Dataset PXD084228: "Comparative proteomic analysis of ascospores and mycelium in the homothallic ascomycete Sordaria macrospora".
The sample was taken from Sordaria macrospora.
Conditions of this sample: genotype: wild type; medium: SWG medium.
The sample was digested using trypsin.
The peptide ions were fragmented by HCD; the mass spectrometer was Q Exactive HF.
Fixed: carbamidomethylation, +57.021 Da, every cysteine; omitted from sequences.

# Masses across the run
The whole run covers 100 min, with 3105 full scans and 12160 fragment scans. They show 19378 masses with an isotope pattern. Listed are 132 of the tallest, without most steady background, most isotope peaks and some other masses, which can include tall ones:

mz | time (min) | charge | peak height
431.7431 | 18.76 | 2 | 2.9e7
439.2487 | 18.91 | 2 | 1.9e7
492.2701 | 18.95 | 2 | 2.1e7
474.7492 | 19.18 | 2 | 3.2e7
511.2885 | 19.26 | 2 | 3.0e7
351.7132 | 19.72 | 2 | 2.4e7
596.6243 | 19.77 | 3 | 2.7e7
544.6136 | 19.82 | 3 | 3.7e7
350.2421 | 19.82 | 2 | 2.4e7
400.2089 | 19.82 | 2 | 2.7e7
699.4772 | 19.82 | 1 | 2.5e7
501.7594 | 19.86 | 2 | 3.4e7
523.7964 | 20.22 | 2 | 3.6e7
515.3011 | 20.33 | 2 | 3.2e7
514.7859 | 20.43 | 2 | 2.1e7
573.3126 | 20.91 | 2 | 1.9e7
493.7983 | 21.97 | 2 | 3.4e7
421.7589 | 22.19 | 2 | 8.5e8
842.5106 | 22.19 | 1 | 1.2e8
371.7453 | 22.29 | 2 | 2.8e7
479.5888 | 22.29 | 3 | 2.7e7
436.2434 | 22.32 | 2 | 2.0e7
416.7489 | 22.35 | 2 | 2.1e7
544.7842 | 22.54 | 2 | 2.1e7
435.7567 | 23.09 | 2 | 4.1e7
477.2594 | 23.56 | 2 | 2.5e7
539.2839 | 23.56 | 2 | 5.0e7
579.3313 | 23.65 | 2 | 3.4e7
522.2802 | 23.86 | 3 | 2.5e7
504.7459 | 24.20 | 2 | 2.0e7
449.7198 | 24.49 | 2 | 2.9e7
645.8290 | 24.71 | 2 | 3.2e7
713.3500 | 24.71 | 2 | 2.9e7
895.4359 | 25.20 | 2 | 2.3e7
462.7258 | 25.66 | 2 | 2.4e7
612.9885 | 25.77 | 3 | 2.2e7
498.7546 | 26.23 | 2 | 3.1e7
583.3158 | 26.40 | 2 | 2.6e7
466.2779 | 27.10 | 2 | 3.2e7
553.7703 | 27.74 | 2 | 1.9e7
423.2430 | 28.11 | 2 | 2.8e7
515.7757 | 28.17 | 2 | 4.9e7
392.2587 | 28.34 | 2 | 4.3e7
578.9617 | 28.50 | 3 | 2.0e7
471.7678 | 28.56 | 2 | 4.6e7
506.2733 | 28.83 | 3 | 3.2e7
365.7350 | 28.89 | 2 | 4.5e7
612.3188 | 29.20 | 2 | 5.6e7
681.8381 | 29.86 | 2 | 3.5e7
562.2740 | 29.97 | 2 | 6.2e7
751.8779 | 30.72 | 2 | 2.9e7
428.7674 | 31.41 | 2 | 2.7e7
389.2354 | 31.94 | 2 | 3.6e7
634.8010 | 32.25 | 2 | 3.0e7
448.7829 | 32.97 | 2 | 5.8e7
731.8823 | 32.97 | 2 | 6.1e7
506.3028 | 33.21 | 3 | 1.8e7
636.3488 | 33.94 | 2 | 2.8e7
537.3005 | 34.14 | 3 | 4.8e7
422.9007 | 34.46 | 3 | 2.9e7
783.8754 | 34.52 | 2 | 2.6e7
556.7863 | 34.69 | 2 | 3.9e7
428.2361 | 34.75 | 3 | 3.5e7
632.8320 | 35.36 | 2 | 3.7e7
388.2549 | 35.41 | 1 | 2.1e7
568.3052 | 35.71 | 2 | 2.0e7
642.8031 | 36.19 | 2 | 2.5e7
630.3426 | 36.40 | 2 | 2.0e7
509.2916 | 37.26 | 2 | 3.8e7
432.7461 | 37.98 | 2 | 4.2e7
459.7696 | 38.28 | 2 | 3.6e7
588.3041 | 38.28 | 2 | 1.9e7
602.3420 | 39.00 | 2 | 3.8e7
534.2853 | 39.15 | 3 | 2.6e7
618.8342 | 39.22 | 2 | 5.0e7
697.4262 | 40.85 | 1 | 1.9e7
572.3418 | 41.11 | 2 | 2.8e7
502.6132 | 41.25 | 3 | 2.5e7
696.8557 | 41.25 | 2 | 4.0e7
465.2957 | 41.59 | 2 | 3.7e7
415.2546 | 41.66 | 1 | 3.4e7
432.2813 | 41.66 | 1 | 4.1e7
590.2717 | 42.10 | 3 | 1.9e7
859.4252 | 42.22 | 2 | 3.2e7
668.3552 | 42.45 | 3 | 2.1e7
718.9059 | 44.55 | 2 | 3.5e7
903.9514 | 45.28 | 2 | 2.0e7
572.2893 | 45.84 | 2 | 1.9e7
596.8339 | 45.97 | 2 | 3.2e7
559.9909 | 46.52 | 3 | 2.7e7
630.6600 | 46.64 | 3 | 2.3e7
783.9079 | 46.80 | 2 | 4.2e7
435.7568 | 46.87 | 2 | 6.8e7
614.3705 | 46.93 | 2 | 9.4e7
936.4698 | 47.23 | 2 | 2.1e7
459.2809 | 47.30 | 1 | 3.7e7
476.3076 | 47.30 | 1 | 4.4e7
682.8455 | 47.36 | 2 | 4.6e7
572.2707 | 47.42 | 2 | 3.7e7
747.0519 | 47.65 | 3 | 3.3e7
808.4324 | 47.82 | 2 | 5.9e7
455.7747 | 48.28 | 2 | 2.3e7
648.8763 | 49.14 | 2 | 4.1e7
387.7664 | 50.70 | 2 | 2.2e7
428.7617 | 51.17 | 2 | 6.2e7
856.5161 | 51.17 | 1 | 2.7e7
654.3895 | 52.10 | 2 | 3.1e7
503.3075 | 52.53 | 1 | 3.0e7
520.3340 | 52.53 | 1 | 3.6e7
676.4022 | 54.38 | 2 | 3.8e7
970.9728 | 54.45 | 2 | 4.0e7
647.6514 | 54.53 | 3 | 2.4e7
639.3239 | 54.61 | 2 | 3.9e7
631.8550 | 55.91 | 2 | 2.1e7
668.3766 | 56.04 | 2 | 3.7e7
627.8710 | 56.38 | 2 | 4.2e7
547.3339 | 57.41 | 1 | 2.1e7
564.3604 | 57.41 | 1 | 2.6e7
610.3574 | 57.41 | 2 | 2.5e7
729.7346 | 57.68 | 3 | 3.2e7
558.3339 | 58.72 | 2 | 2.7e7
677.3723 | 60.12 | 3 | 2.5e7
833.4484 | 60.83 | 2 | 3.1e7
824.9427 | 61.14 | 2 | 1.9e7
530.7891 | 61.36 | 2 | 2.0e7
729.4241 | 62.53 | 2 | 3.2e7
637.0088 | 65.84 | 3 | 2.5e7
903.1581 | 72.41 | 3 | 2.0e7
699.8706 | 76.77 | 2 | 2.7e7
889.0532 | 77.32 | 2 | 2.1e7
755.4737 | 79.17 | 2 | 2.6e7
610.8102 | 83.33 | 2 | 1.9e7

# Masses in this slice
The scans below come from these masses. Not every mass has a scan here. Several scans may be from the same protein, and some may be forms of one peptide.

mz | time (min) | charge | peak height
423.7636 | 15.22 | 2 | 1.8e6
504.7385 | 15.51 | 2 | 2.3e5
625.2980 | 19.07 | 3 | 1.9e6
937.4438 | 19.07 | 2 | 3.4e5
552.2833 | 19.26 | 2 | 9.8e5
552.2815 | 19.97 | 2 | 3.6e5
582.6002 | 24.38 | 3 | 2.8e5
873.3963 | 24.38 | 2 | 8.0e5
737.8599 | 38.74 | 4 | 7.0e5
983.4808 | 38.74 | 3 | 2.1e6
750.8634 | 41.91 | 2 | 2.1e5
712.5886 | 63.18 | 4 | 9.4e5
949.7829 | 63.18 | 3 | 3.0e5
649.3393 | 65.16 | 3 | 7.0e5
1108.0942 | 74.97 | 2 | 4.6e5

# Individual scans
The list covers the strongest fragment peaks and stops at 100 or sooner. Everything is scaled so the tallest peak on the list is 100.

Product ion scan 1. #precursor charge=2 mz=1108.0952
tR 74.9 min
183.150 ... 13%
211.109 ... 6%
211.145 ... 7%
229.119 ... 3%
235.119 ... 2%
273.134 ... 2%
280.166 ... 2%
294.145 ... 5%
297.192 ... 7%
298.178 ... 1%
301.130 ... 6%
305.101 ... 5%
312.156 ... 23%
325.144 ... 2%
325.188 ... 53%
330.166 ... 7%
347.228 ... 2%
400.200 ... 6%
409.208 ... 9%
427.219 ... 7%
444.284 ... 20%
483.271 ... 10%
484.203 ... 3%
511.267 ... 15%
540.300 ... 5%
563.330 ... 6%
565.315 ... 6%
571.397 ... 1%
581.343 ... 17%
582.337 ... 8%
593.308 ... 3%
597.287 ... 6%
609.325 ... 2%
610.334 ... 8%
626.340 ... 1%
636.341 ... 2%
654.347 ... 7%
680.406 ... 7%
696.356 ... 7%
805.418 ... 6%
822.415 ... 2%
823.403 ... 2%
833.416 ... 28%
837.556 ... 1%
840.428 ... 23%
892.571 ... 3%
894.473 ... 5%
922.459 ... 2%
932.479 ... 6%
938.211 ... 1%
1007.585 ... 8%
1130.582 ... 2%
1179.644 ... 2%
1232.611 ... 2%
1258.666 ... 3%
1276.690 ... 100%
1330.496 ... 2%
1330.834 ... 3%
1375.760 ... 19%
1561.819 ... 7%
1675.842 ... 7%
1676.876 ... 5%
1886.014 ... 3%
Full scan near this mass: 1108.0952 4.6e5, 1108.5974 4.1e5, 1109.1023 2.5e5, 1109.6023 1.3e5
Labelled peaks: 347.23 y3 +SIK; 444.28 y4 +P; 581.34 y5 +H; 680.41 y6 +V; 892.57 y8 +VI; 1007.59 y9 +D; 1179.64 y11 +GD; 1276.69 y12 +P; 1375.76 y13 +V; 1561.82 y14 +W; 1886.01 y17 +PIN; 229.12 b2 +[+27.9949]-VT; 330.17 b3 +T; 427.22 b4 +P; 540.30 b5 +I; 654.35 b6 +N; 840.43 b7 +W; 563.33 y5-18; 1258.67 y12-18; 211.11 b2-18; 312.16 b3-18; 409.21 b4-18; 636.34 b6-18; 822.42 b7-18; 823.40 b7-17; 922.46 b8-17; 183.15 PI-28 internal; 211.15 PI internal; 235.12 HP internal; 273.13 NW-28 internal; 280.17 PSI-18 internal; 298.18 PSI internal; 301.13 NW internal; 325.19 PIN internal; 400.20 NWV internal; 484.20 PGDDV internal; 511.27 PINW internal; 597.29 PGDDVI internal; 610.33 PINWV internal
Candidate sequences:
1. [+27.9949]-VTTPINWVPGDDVIVHPSIK (80%)
2. VT[+27.9949]TPINWVPGDDVIVHPSIK (5%)
Source protein: Thioredoxin domain-containing protein (SMACR_07435, A0A8S8ZLW2)

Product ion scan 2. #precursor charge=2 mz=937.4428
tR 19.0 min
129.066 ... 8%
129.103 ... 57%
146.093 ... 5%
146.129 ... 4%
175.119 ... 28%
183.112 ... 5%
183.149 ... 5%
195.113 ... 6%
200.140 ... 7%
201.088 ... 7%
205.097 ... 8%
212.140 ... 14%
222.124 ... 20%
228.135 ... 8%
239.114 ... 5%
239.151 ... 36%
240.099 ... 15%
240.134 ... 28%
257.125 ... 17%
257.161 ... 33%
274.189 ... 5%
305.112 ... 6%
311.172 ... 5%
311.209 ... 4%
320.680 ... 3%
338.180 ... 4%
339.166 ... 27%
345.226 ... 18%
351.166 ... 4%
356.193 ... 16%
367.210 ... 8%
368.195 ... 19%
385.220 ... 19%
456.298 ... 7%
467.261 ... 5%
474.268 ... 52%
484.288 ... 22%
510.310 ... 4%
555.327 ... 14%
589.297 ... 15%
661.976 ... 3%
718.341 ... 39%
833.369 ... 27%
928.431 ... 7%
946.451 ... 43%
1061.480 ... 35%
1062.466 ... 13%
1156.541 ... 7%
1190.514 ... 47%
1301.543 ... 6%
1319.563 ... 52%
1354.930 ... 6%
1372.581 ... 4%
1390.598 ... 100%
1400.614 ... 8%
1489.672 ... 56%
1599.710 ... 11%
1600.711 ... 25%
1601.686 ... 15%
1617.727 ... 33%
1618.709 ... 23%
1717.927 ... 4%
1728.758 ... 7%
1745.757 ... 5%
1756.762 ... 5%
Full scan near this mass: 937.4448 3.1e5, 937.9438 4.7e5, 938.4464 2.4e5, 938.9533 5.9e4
Labelled peaks: 175.12 y1 +R; 274.19 y2 +V; 345.23 y3 +A; 474.27 y4 +E; 589.30 y5 +D; 718.34 y6 +E; 833.37 y7 +D; 946.45 y8 +I; 1061.48 y9 +D; 1190.51 y10 +E; 1319.56 y11 +E; 1390.60 y12 +A; 1489.67 y13 +V; 1617.73 y14 +Q; 257.16 b2 +KQ; 385.22 b3 +Q; 484.29 b4 +V; 555.33 b5 +A; 928.43 b8 +EED; 1156.54 b10 +ID; 1400.61 b12 +ED; 1600.71 b14 +EA; 1301.54 y11-18; 1372.58 y12-18; 1599.71 y14-18; 1728.76 y15-17; 239.15 b2-18; 240.13 b2-17; 367.21 b3-18; 368.20 b3-17; 467.26 b4-17; 456.30 a4; 200.14 QV-28 internal; 201.09 AE internal; 228.14 QV internal; 257.13 QQ internal; 356.19 QQV internal
Candidate sequences:
1. KQQVAEEDIDEDEAVR (99%)
Source protein: DUF7721 domain-containing protein (SMACR_00186, A0A8S9A4J2)

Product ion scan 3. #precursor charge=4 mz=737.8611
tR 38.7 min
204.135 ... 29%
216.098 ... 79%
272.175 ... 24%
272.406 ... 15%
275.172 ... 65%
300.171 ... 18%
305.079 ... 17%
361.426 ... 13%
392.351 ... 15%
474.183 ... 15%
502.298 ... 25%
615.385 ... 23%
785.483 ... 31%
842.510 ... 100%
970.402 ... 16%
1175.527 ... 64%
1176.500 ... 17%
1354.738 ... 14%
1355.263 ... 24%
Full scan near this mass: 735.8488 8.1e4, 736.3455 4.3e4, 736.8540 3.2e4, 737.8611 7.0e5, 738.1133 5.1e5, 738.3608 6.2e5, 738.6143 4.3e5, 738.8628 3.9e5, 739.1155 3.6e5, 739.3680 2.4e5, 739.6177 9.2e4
Labelled peaks: 204.14 y2 +GK; 275.17 y3 +A; 502.30 y5 +NI; 615.39 y6 +L; 785.48 y8 +GL; 842.51 y9 +G; 216.10 b2 +SQ
Candidate sequences:
1. SQGTSQTSSSHTQTQESSSGLGGLLNIAGK (60%)
Source protein: DUF7721 domain-containing protein (SMACR_00186, A0A8S9A4J2), if the peptide is right

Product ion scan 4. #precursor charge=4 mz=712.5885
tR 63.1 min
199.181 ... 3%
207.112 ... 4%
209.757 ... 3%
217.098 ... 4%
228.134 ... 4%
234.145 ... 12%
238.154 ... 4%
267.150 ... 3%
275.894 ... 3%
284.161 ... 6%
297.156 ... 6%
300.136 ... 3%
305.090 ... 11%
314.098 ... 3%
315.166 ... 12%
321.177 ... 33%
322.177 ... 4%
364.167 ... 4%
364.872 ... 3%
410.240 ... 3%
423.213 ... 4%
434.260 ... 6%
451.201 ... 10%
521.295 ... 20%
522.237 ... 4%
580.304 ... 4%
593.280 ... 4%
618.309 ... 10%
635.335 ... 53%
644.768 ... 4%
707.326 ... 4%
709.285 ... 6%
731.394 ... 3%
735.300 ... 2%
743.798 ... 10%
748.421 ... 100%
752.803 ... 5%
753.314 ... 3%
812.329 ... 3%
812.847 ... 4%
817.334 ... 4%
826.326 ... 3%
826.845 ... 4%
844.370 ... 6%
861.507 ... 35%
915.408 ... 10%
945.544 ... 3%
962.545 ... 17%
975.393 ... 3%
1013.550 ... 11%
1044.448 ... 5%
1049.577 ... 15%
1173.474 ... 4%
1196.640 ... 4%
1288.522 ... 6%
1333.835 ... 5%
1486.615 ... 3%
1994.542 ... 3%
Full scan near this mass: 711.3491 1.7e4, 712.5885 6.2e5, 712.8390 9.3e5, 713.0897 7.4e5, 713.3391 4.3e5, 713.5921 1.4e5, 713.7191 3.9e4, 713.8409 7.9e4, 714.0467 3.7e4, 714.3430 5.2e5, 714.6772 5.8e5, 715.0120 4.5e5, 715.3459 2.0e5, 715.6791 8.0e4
Labelled peaks: 234.15 y2 +SK; 321.18 y3 +S; 434.26 y4 +L; 521.30 y5 +S; 635.34 y6 +N; 748.42 y7 +L; 861.51 y8 +I; 962.55 y9 +T; 1049.58 y10 +S; 1196.64 y11 +F; 451.20 b5; 522.24 b6 +A; 593.28 b7 +A; 707.33 b8 +N; 844.37 b9 +H; 915.41 b10 +A; 1044.45 b11 +E; 1288.52 b13 +ED; 644.77 b13^2; 709.29 b14^2 +E; 752.80 b15^2 +S; 826.33 b16^2 +F; 618.31 y6-17; 731.39 y7-17; 945.54 y9-17; 217.10 b5-18^2; 1486.62 b15-18; 743.80 b15-18^2; 817.33 b16-18^2; 228.13 LN internal; 297.16 LNS-18 internal; 315.17 LNS internal
Candidate sequences:
1. GAANHAANHAEEDESFFSTILNSLSSK (99%)
Source protein: DUF7721 domain-containing protein (SMACR_00186, A0A8S9A4J2)

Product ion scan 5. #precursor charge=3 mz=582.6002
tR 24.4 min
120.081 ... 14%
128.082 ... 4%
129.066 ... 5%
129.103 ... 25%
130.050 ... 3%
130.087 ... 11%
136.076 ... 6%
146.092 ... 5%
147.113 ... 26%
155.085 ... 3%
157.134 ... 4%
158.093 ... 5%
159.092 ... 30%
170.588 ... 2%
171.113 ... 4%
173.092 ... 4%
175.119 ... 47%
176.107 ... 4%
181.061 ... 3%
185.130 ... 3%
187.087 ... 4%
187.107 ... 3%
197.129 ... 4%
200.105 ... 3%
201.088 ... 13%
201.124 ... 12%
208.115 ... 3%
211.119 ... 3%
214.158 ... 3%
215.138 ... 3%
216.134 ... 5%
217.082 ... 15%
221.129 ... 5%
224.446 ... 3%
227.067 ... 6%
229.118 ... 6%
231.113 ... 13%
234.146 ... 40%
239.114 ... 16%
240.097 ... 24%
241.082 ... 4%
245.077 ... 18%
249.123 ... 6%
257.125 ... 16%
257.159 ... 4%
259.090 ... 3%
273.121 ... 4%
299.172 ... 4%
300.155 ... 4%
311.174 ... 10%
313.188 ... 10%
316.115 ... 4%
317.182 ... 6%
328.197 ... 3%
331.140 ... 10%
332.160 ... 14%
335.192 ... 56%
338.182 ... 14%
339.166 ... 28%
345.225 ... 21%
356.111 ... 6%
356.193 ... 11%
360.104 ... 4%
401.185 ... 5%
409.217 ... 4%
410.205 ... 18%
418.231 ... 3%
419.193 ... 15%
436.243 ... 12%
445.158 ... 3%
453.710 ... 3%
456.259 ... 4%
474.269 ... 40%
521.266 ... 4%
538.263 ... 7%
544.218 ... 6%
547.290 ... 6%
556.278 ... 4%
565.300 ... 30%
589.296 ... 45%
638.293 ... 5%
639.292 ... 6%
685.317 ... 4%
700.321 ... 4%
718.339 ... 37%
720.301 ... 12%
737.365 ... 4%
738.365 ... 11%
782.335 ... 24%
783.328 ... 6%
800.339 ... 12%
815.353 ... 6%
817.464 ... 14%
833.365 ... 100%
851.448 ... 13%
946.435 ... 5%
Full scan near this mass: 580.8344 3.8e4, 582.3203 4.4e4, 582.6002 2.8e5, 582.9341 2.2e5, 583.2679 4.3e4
Compared with scan 2, the neutral mass is about 128.09 Da lighter. The peaks in common include that scan's y1, y3, y4, y5, y6 and y7. Shifted by that mass: that scan's b3 to 257.13 (b2 here), b4 to 356.19 (b3 here), b8 to 800.34 (b7 here).
Labelled peaks: 175.12 y1 +R; 345.23 y3 +AV; 474.27 y4 +E; 589.30 y5 +D; 718.34 y6 +E; 833.37 y7 +D; 257.13 b2 +QQ; 356.19 b3 +V; 556.28 b5 +AE; 685.32 b6 +E; 800.34 b7 +D; 158.09 y1-17; 257.16 y2-17; 456.26 y4-18; 700.32 y6-18; 815.35 y7-18; 239.11 b2-18; 240.10 b2-17; 338.18 b3-18; 339.17 b3-17; 409.22 b4-18; 410.21 b4-17; 538.26 b5-18; 782.34 b7-18; 328.20 a3; 171.11 VA internal; 173.09 AE-28 internal; 201.09 AE internal; 201.12 DI-28 internal; 217.08 ED-28 internal; 227.07 ED-18 internal; 229.12 DI internal; 245.08 ED internal; 299.17 QVA internal; 300.16 VAE internal; 316.12 DEA internal; 360.10 DED internal; 445.16 AEED internal
Candidate sequences:
1. QQVAEEDIDEDEAVR (99%)
Source protein: DUF7721 domain-containing protein (SMACR_00186, A0A8S9A4J2)

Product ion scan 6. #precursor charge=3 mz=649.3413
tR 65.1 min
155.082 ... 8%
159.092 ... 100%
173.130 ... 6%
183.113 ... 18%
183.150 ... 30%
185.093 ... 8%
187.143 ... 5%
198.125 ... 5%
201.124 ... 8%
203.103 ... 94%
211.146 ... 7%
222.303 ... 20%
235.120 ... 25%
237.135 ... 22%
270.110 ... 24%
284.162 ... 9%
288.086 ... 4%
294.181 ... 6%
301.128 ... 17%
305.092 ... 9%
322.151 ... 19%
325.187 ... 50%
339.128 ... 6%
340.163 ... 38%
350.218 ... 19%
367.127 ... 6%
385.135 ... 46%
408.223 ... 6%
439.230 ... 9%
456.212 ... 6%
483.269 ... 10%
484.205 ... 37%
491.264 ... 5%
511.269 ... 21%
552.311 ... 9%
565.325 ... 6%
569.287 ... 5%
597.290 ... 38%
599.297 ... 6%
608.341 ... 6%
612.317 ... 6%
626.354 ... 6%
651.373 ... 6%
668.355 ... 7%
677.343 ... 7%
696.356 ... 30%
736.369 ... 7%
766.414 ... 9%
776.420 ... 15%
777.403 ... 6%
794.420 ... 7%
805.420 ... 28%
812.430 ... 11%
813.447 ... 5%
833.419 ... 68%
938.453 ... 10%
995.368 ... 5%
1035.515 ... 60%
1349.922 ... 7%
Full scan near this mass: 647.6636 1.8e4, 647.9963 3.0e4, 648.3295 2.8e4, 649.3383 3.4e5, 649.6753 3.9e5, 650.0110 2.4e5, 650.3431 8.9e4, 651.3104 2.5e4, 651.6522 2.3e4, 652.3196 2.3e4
Labelled peaks: 203.10 y2 +PS; 340.16 y3 +H; 439.23 y4 +V; 552.31 y5 +I; 651.37 y6 +V; 766.41 y7 +D; 938.45 y9 +GD; 1035.52 y10 +P; 201.12 b2 +VT; 626.35 b6; 812.43 b7 +W; 185.09 y2-18; 322.15 y3-18; 183.11 b2-18; 284.16 b3-18; 608.34 b6-18; 794.42 b7-18; 173.13 a2; 155.08 PG internal; 183.15 PI-28 internal; 211.15 PI internal; 235.12 HP internal; 237.14 VH internal; 270.11 PGD internal; 301.13 NW internal; 325.19 PIN internal; 350.22 IVH internal; 385.14 PGDD internal; 484.21 PGDDV internal; 511.27 PINW internal; 597.29 PGDDVI internal; 159.09 imm(W)
Candidate sequences:
1. VTTPINWVPGDDVIVHPS (99%)
Source protein: Thioredoxin domain-containing protein (SMACR_07435, A0A8S8ZLW2)

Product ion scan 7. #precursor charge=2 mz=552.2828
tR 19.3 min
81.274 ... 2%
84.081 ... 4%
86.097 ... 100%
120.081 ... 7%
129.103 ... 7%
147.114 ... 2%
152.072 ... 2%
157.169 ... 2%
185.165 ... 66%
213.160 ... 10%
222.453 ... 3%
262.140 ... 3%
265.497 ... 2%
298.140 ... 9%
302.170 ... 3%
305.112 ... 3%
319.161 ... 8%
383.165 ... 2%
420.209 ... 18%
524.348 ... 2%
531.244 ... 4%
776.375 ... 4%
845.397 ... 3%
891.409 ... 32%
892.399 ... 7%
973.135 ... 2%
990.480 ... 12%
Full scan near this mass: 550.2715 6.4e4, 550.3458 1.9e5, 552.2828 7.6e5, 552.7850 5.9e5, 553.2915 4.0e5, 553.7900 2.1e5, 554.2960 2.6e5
Labelled peaks: 147.11 y1 +K; 262.14 y2 +D; 319.16 y3 +G; 420.21 y4 +T; 776.38 y7 +S[+27.9949]LQ; 891.41 y8 +D; 990.48 y9 +V; 213.16 b2 +IV; 129.10 y1-18; 531.24 y5-17; 185.17 a2; 84.08 imm(K-17); 86.10 imm(L/I)
Candidate sequences:
1. IVDS[+27.9949]LQTGDK (85%)
Source protein: Thioredoxin domain-containing protein (SMACR_07435, A0A8S8ZLW2)

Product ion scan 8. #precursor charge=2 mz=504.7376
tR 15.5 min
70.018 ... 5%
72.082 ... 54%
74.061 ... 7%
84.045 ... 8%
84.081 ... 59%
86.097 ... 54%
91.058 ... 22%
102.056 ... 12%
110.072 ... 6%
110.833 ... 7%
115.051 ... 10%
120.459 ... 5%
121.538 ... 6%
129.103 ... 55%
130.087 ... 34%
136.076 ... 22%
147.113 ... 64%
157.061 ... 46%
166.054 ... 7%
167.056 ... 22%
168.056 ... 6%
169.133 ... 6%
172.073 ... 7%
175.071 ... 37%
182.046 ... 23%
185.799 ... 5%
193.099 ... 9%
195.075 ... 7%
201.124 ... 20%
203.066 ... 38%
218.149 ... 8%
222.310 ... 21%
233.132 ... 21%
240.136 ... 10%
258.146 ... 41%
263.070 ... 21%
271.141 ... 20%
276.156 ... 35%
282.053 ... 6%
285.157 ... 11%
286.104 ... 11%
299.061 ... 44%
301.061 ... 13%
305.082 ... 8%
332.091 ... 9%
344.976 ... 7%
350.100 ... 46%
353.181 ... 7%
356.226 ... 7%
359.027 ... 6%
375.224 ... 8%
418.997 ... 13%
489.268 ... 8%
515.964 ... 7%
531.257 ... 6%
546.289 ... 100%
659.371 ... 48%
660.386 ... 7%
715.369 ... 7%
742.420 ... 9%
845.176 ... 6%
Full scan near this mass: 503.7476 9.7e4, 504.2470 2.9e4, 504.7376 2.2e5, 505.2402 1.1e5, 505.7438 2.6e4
Labelled peaks: 147.11 y1 +K; 276.16 y2 +E; 375.22 y3 +V; 489.27 y4 +N; 546.29 y5 +G; 659.37 y6 +L; 203.07 b2 +SD; 350.10 b3 +M[+15.9949]; 129.10 y1-18; 130.09 y1-17; 258.15 y2-18; 286.10 b3-64; 332.09 b3-18; 175.07 a2; 172.07 GN internal; 263.07 DM[+15.9949] internal; 271.14 GNV internal; 285.16 LGN internal; 72.08 imm(V); 84.05 imm(E-18); 84.08 imm(K-17); 86.10 imm(L/I); 102.06 imm(E)
Candidate sequences:
1. SDM[+15.9949]LGNVEK (99%)
Source protein: Glycolipid transfer protein domain-containing protein (SMACR_01205, A0A8S8ZVZ2)

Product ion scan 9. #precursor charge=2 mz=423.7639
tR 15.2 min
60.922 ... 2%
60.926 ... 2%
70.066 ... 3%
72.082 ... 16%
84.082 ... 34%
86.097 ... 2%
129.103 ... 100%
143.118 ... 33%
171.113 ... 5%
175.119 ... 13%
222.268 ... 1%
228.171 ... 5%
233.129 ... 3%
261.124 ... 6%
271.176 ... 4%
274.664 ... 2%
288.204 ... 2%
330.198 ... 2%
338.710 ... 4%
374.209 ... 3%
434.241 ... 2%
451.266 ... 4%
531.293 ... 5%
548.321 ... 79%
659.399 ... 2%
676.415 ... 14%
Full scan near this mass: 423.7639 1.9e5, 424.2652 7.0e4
Labelled peaks: 175.12 y1 +R; 288.20 y2 +L; 451.27 y3 +Y; 548.32 y4 +P; 274.66 y4^2; 676.42 y5 +K; 338.71 y5^2; 171.11 b2 +AV; 271.18 y2-17; 434.24 y3-17; 531.29 y4-17; 330.20 y5-17^2; 143.12 a2; 228.17 VK internal; 233.13 PY-28 internal; 261.12 PY internal; 374.21 PYL internal; 70.07 imm(P); 72.08 imm(V); 84.08 imm(K-17); 86.10 imm(L/I)
Candidate sequences:
1. AVKPYLR (99%)
Source protein: Thioredoxin domain-containing protein (SMACR_07435, A0A8S8ZLW2)

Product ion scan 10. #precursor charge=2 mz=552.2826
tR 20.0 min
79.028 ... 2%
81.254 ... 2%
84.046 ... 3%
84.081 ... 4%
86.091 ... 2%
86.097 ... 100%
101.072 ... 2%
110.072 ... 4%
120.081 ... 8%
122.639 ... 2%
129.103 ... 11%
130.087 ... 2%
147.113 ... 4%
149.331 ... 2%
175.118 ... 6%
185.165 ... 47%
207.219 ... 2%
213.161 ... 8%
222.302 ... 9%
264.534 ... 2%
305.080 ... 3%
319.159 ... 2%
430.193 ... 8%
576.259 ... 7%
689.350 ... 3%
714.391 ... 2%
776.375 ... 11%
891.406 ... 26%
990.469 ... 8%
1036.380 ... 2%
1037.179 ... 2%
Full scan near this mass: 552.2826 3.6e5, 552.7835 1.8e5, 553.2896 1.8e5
Same precursor as scan 7. A modification may sit on another residue here, which would move the fragments between the two sites. The peaks in common include scan 7's b2, y1, y3, y7, y8 and y9.
Labelled peaks: 147.11 y1 +K; 319.16 y3 +GD; 576.26 y5 +QT[+27.9949]; 689.35 y6 +L; 776.38 y7 +S; 891.41 y8 +D; 990.47 y9 +V; 213.16 b2 +IV; 129.10 y1-18; 130.09 y1-17; 430.19 y4-18; 185.17 a2; 84.05 imm(Q-17); 84.08 imm(K-17); 86.10 imm(L/I); 101.07 imm(Q)
Candidate sequences:
1. IVDSLQT[+27.9949]GDK (90%)
Source protein: Thioredoxin domain-containing protein (SMACR_07435, A0A8S8ZLW2)

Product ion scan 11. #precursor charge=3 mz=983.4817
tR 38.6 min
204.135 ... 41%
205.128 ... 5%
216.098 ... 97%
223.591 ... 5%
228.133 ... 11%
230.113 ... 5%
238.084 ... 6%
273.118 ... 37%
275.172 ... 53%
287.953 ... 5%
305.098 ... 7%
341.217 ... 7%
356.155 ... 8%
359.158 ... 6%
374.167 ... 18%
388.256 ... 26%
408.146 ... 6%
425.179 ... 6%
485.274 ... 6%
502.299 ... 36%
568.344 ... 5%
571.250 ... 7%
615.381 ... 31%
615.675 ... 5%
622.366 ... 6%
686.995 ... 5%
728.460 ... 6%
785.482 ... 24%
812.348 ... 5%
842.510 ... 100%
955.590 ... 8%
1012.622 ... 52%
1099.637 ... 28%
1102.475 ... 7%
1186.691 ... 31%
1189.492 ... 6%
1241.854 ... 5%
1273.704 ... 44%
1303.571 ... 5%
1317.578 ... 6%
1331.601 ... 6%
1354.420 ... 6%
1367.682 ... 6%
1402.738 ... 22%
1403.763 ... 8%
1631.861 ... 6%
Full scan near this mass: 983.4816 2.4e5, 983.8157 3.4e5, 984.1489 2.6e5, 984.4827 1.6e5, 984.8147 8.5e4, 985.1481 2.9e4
Labelled peaks: 204.14 y2 +GK; 275.17 y3 +A; 388.26 y4 +I; 502.30 y5 +N; 615.38 y6 +L; 728.46 y7 +L; 785.48 y8 +G; 842.51 y9 +G; 955.59 y10 +L; 1012.62 y11 +G; 1099.64 y12 +S; 1186.69 y13 +S; 1273.70 y14 +S; 1402.74 y15 +E; 1631.86 y17 +TQ; 216.10 b2 +SQ; 273.12 b3 +G; 374.17 b4 +T; 1189.49 b12; 1317.58 b13 +Q; 485.27 y5-17; 356.16 b4-18; 571.25 b6-18; 1102.48 b23-17^2; 228.13 LN internal; 230.11 QT internal; 341.22 LLN internal; 359.16 TQE internal
Candidate sequences:
1. SQGTSQTSSSHTQTQESSSGLGGLLNIAGK (99%)
Source protein: DUF7721 domain-containing protein (SMACR_00186, A0A8S9A4J2)

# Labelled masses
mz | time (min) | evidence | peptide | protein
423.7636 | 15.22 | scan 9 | AVKPYLR | Thioredoxin domain-containing protein (A0A8S8ZLW2)
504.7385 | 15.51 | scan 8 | SDM[+15.9949]LGNVEK | Glycolipid transfer protein domain-containing protein (A0A8S8ZVZ2)
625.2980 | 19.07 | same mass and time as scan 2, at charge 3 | KQQVAEEDIDEDEAVR | DUF7721 domain-containing protein (A0A8S9A4J2)
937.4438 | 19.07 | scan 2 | KQQVAEEDIDEDEAVR | DUF7721 domain-containing protein (A0A8S9A4J2)
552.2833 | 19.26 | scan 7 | IVDS[+27.9949]LQTGDK | Thioredoxin domain-containing protein (A0A8S8ZLW2)
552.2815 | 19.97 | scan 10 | IVDSLQT[+27.9949]GDK | Thioredoxin domain-containing protein (A0A8S8ZLW2)
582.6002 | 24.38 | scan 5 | QQVAEEDIDEDEAVR | DUF7721 domain-containing protein (A0A8S9A4J2)
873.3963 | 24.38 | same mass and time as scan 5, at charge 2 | QQVAEEDIDEDEAVR | DUF7721 domain-containing protein (A0A8S9A4J2)
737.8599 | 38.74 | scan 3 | SQGTSQTSSSHTQTQESSSGLGGLLNIAGK (uncertain) | DUF7721 domain-containing protein (A0A8S9A4J2), if the peptide is right
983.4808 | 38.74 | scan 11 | SQGTSQTSSSHTQTQESSSGLGGLLNIAGK | DUF7721 domain-containing protein (A0A8S9A4J2)
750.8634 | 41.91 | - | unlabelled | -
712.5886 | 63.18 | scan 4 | GAANHAANHAEEDESFFSTILNSLSSK | DUF7721 domain-containing protein (A0A8S9A4J2)
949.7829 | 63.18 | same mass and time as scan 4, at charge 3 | GAANHAANHAEEDESFFSTILNSLSSK | DUF7721 domain-containing protein (A0A8S9A4J2)
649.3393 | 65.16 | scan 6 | VTTPINWVPGDDVIVHPS | Thioredoxin domain-containing protein (A0A8S8ZLW2)
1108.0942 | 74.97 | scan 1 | [+27.9949]-VTTPINWVPGDDVIVHPSIK (site uncertain) | Thioredoxin domain-containing protein (A0A8S8ZLW2)

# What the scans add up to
- Scans 1, 6, 7, 9 and 10: 4 peptides of Thioredoxin domain-containing protein (SMACR_07435, A0A8S8ZLW2). These scans cover residues 167-176, 179-198 and 211-217 of its 225 residues.
- Scans 2, 4, 5 and 11: 4 peptides of DUF7721 domain-containing protein (SMACR_00186, A0A8S9A4J2). These scans cover residues 77-119 and 217-246 of its 249 residues. Scan 3 may belong here too.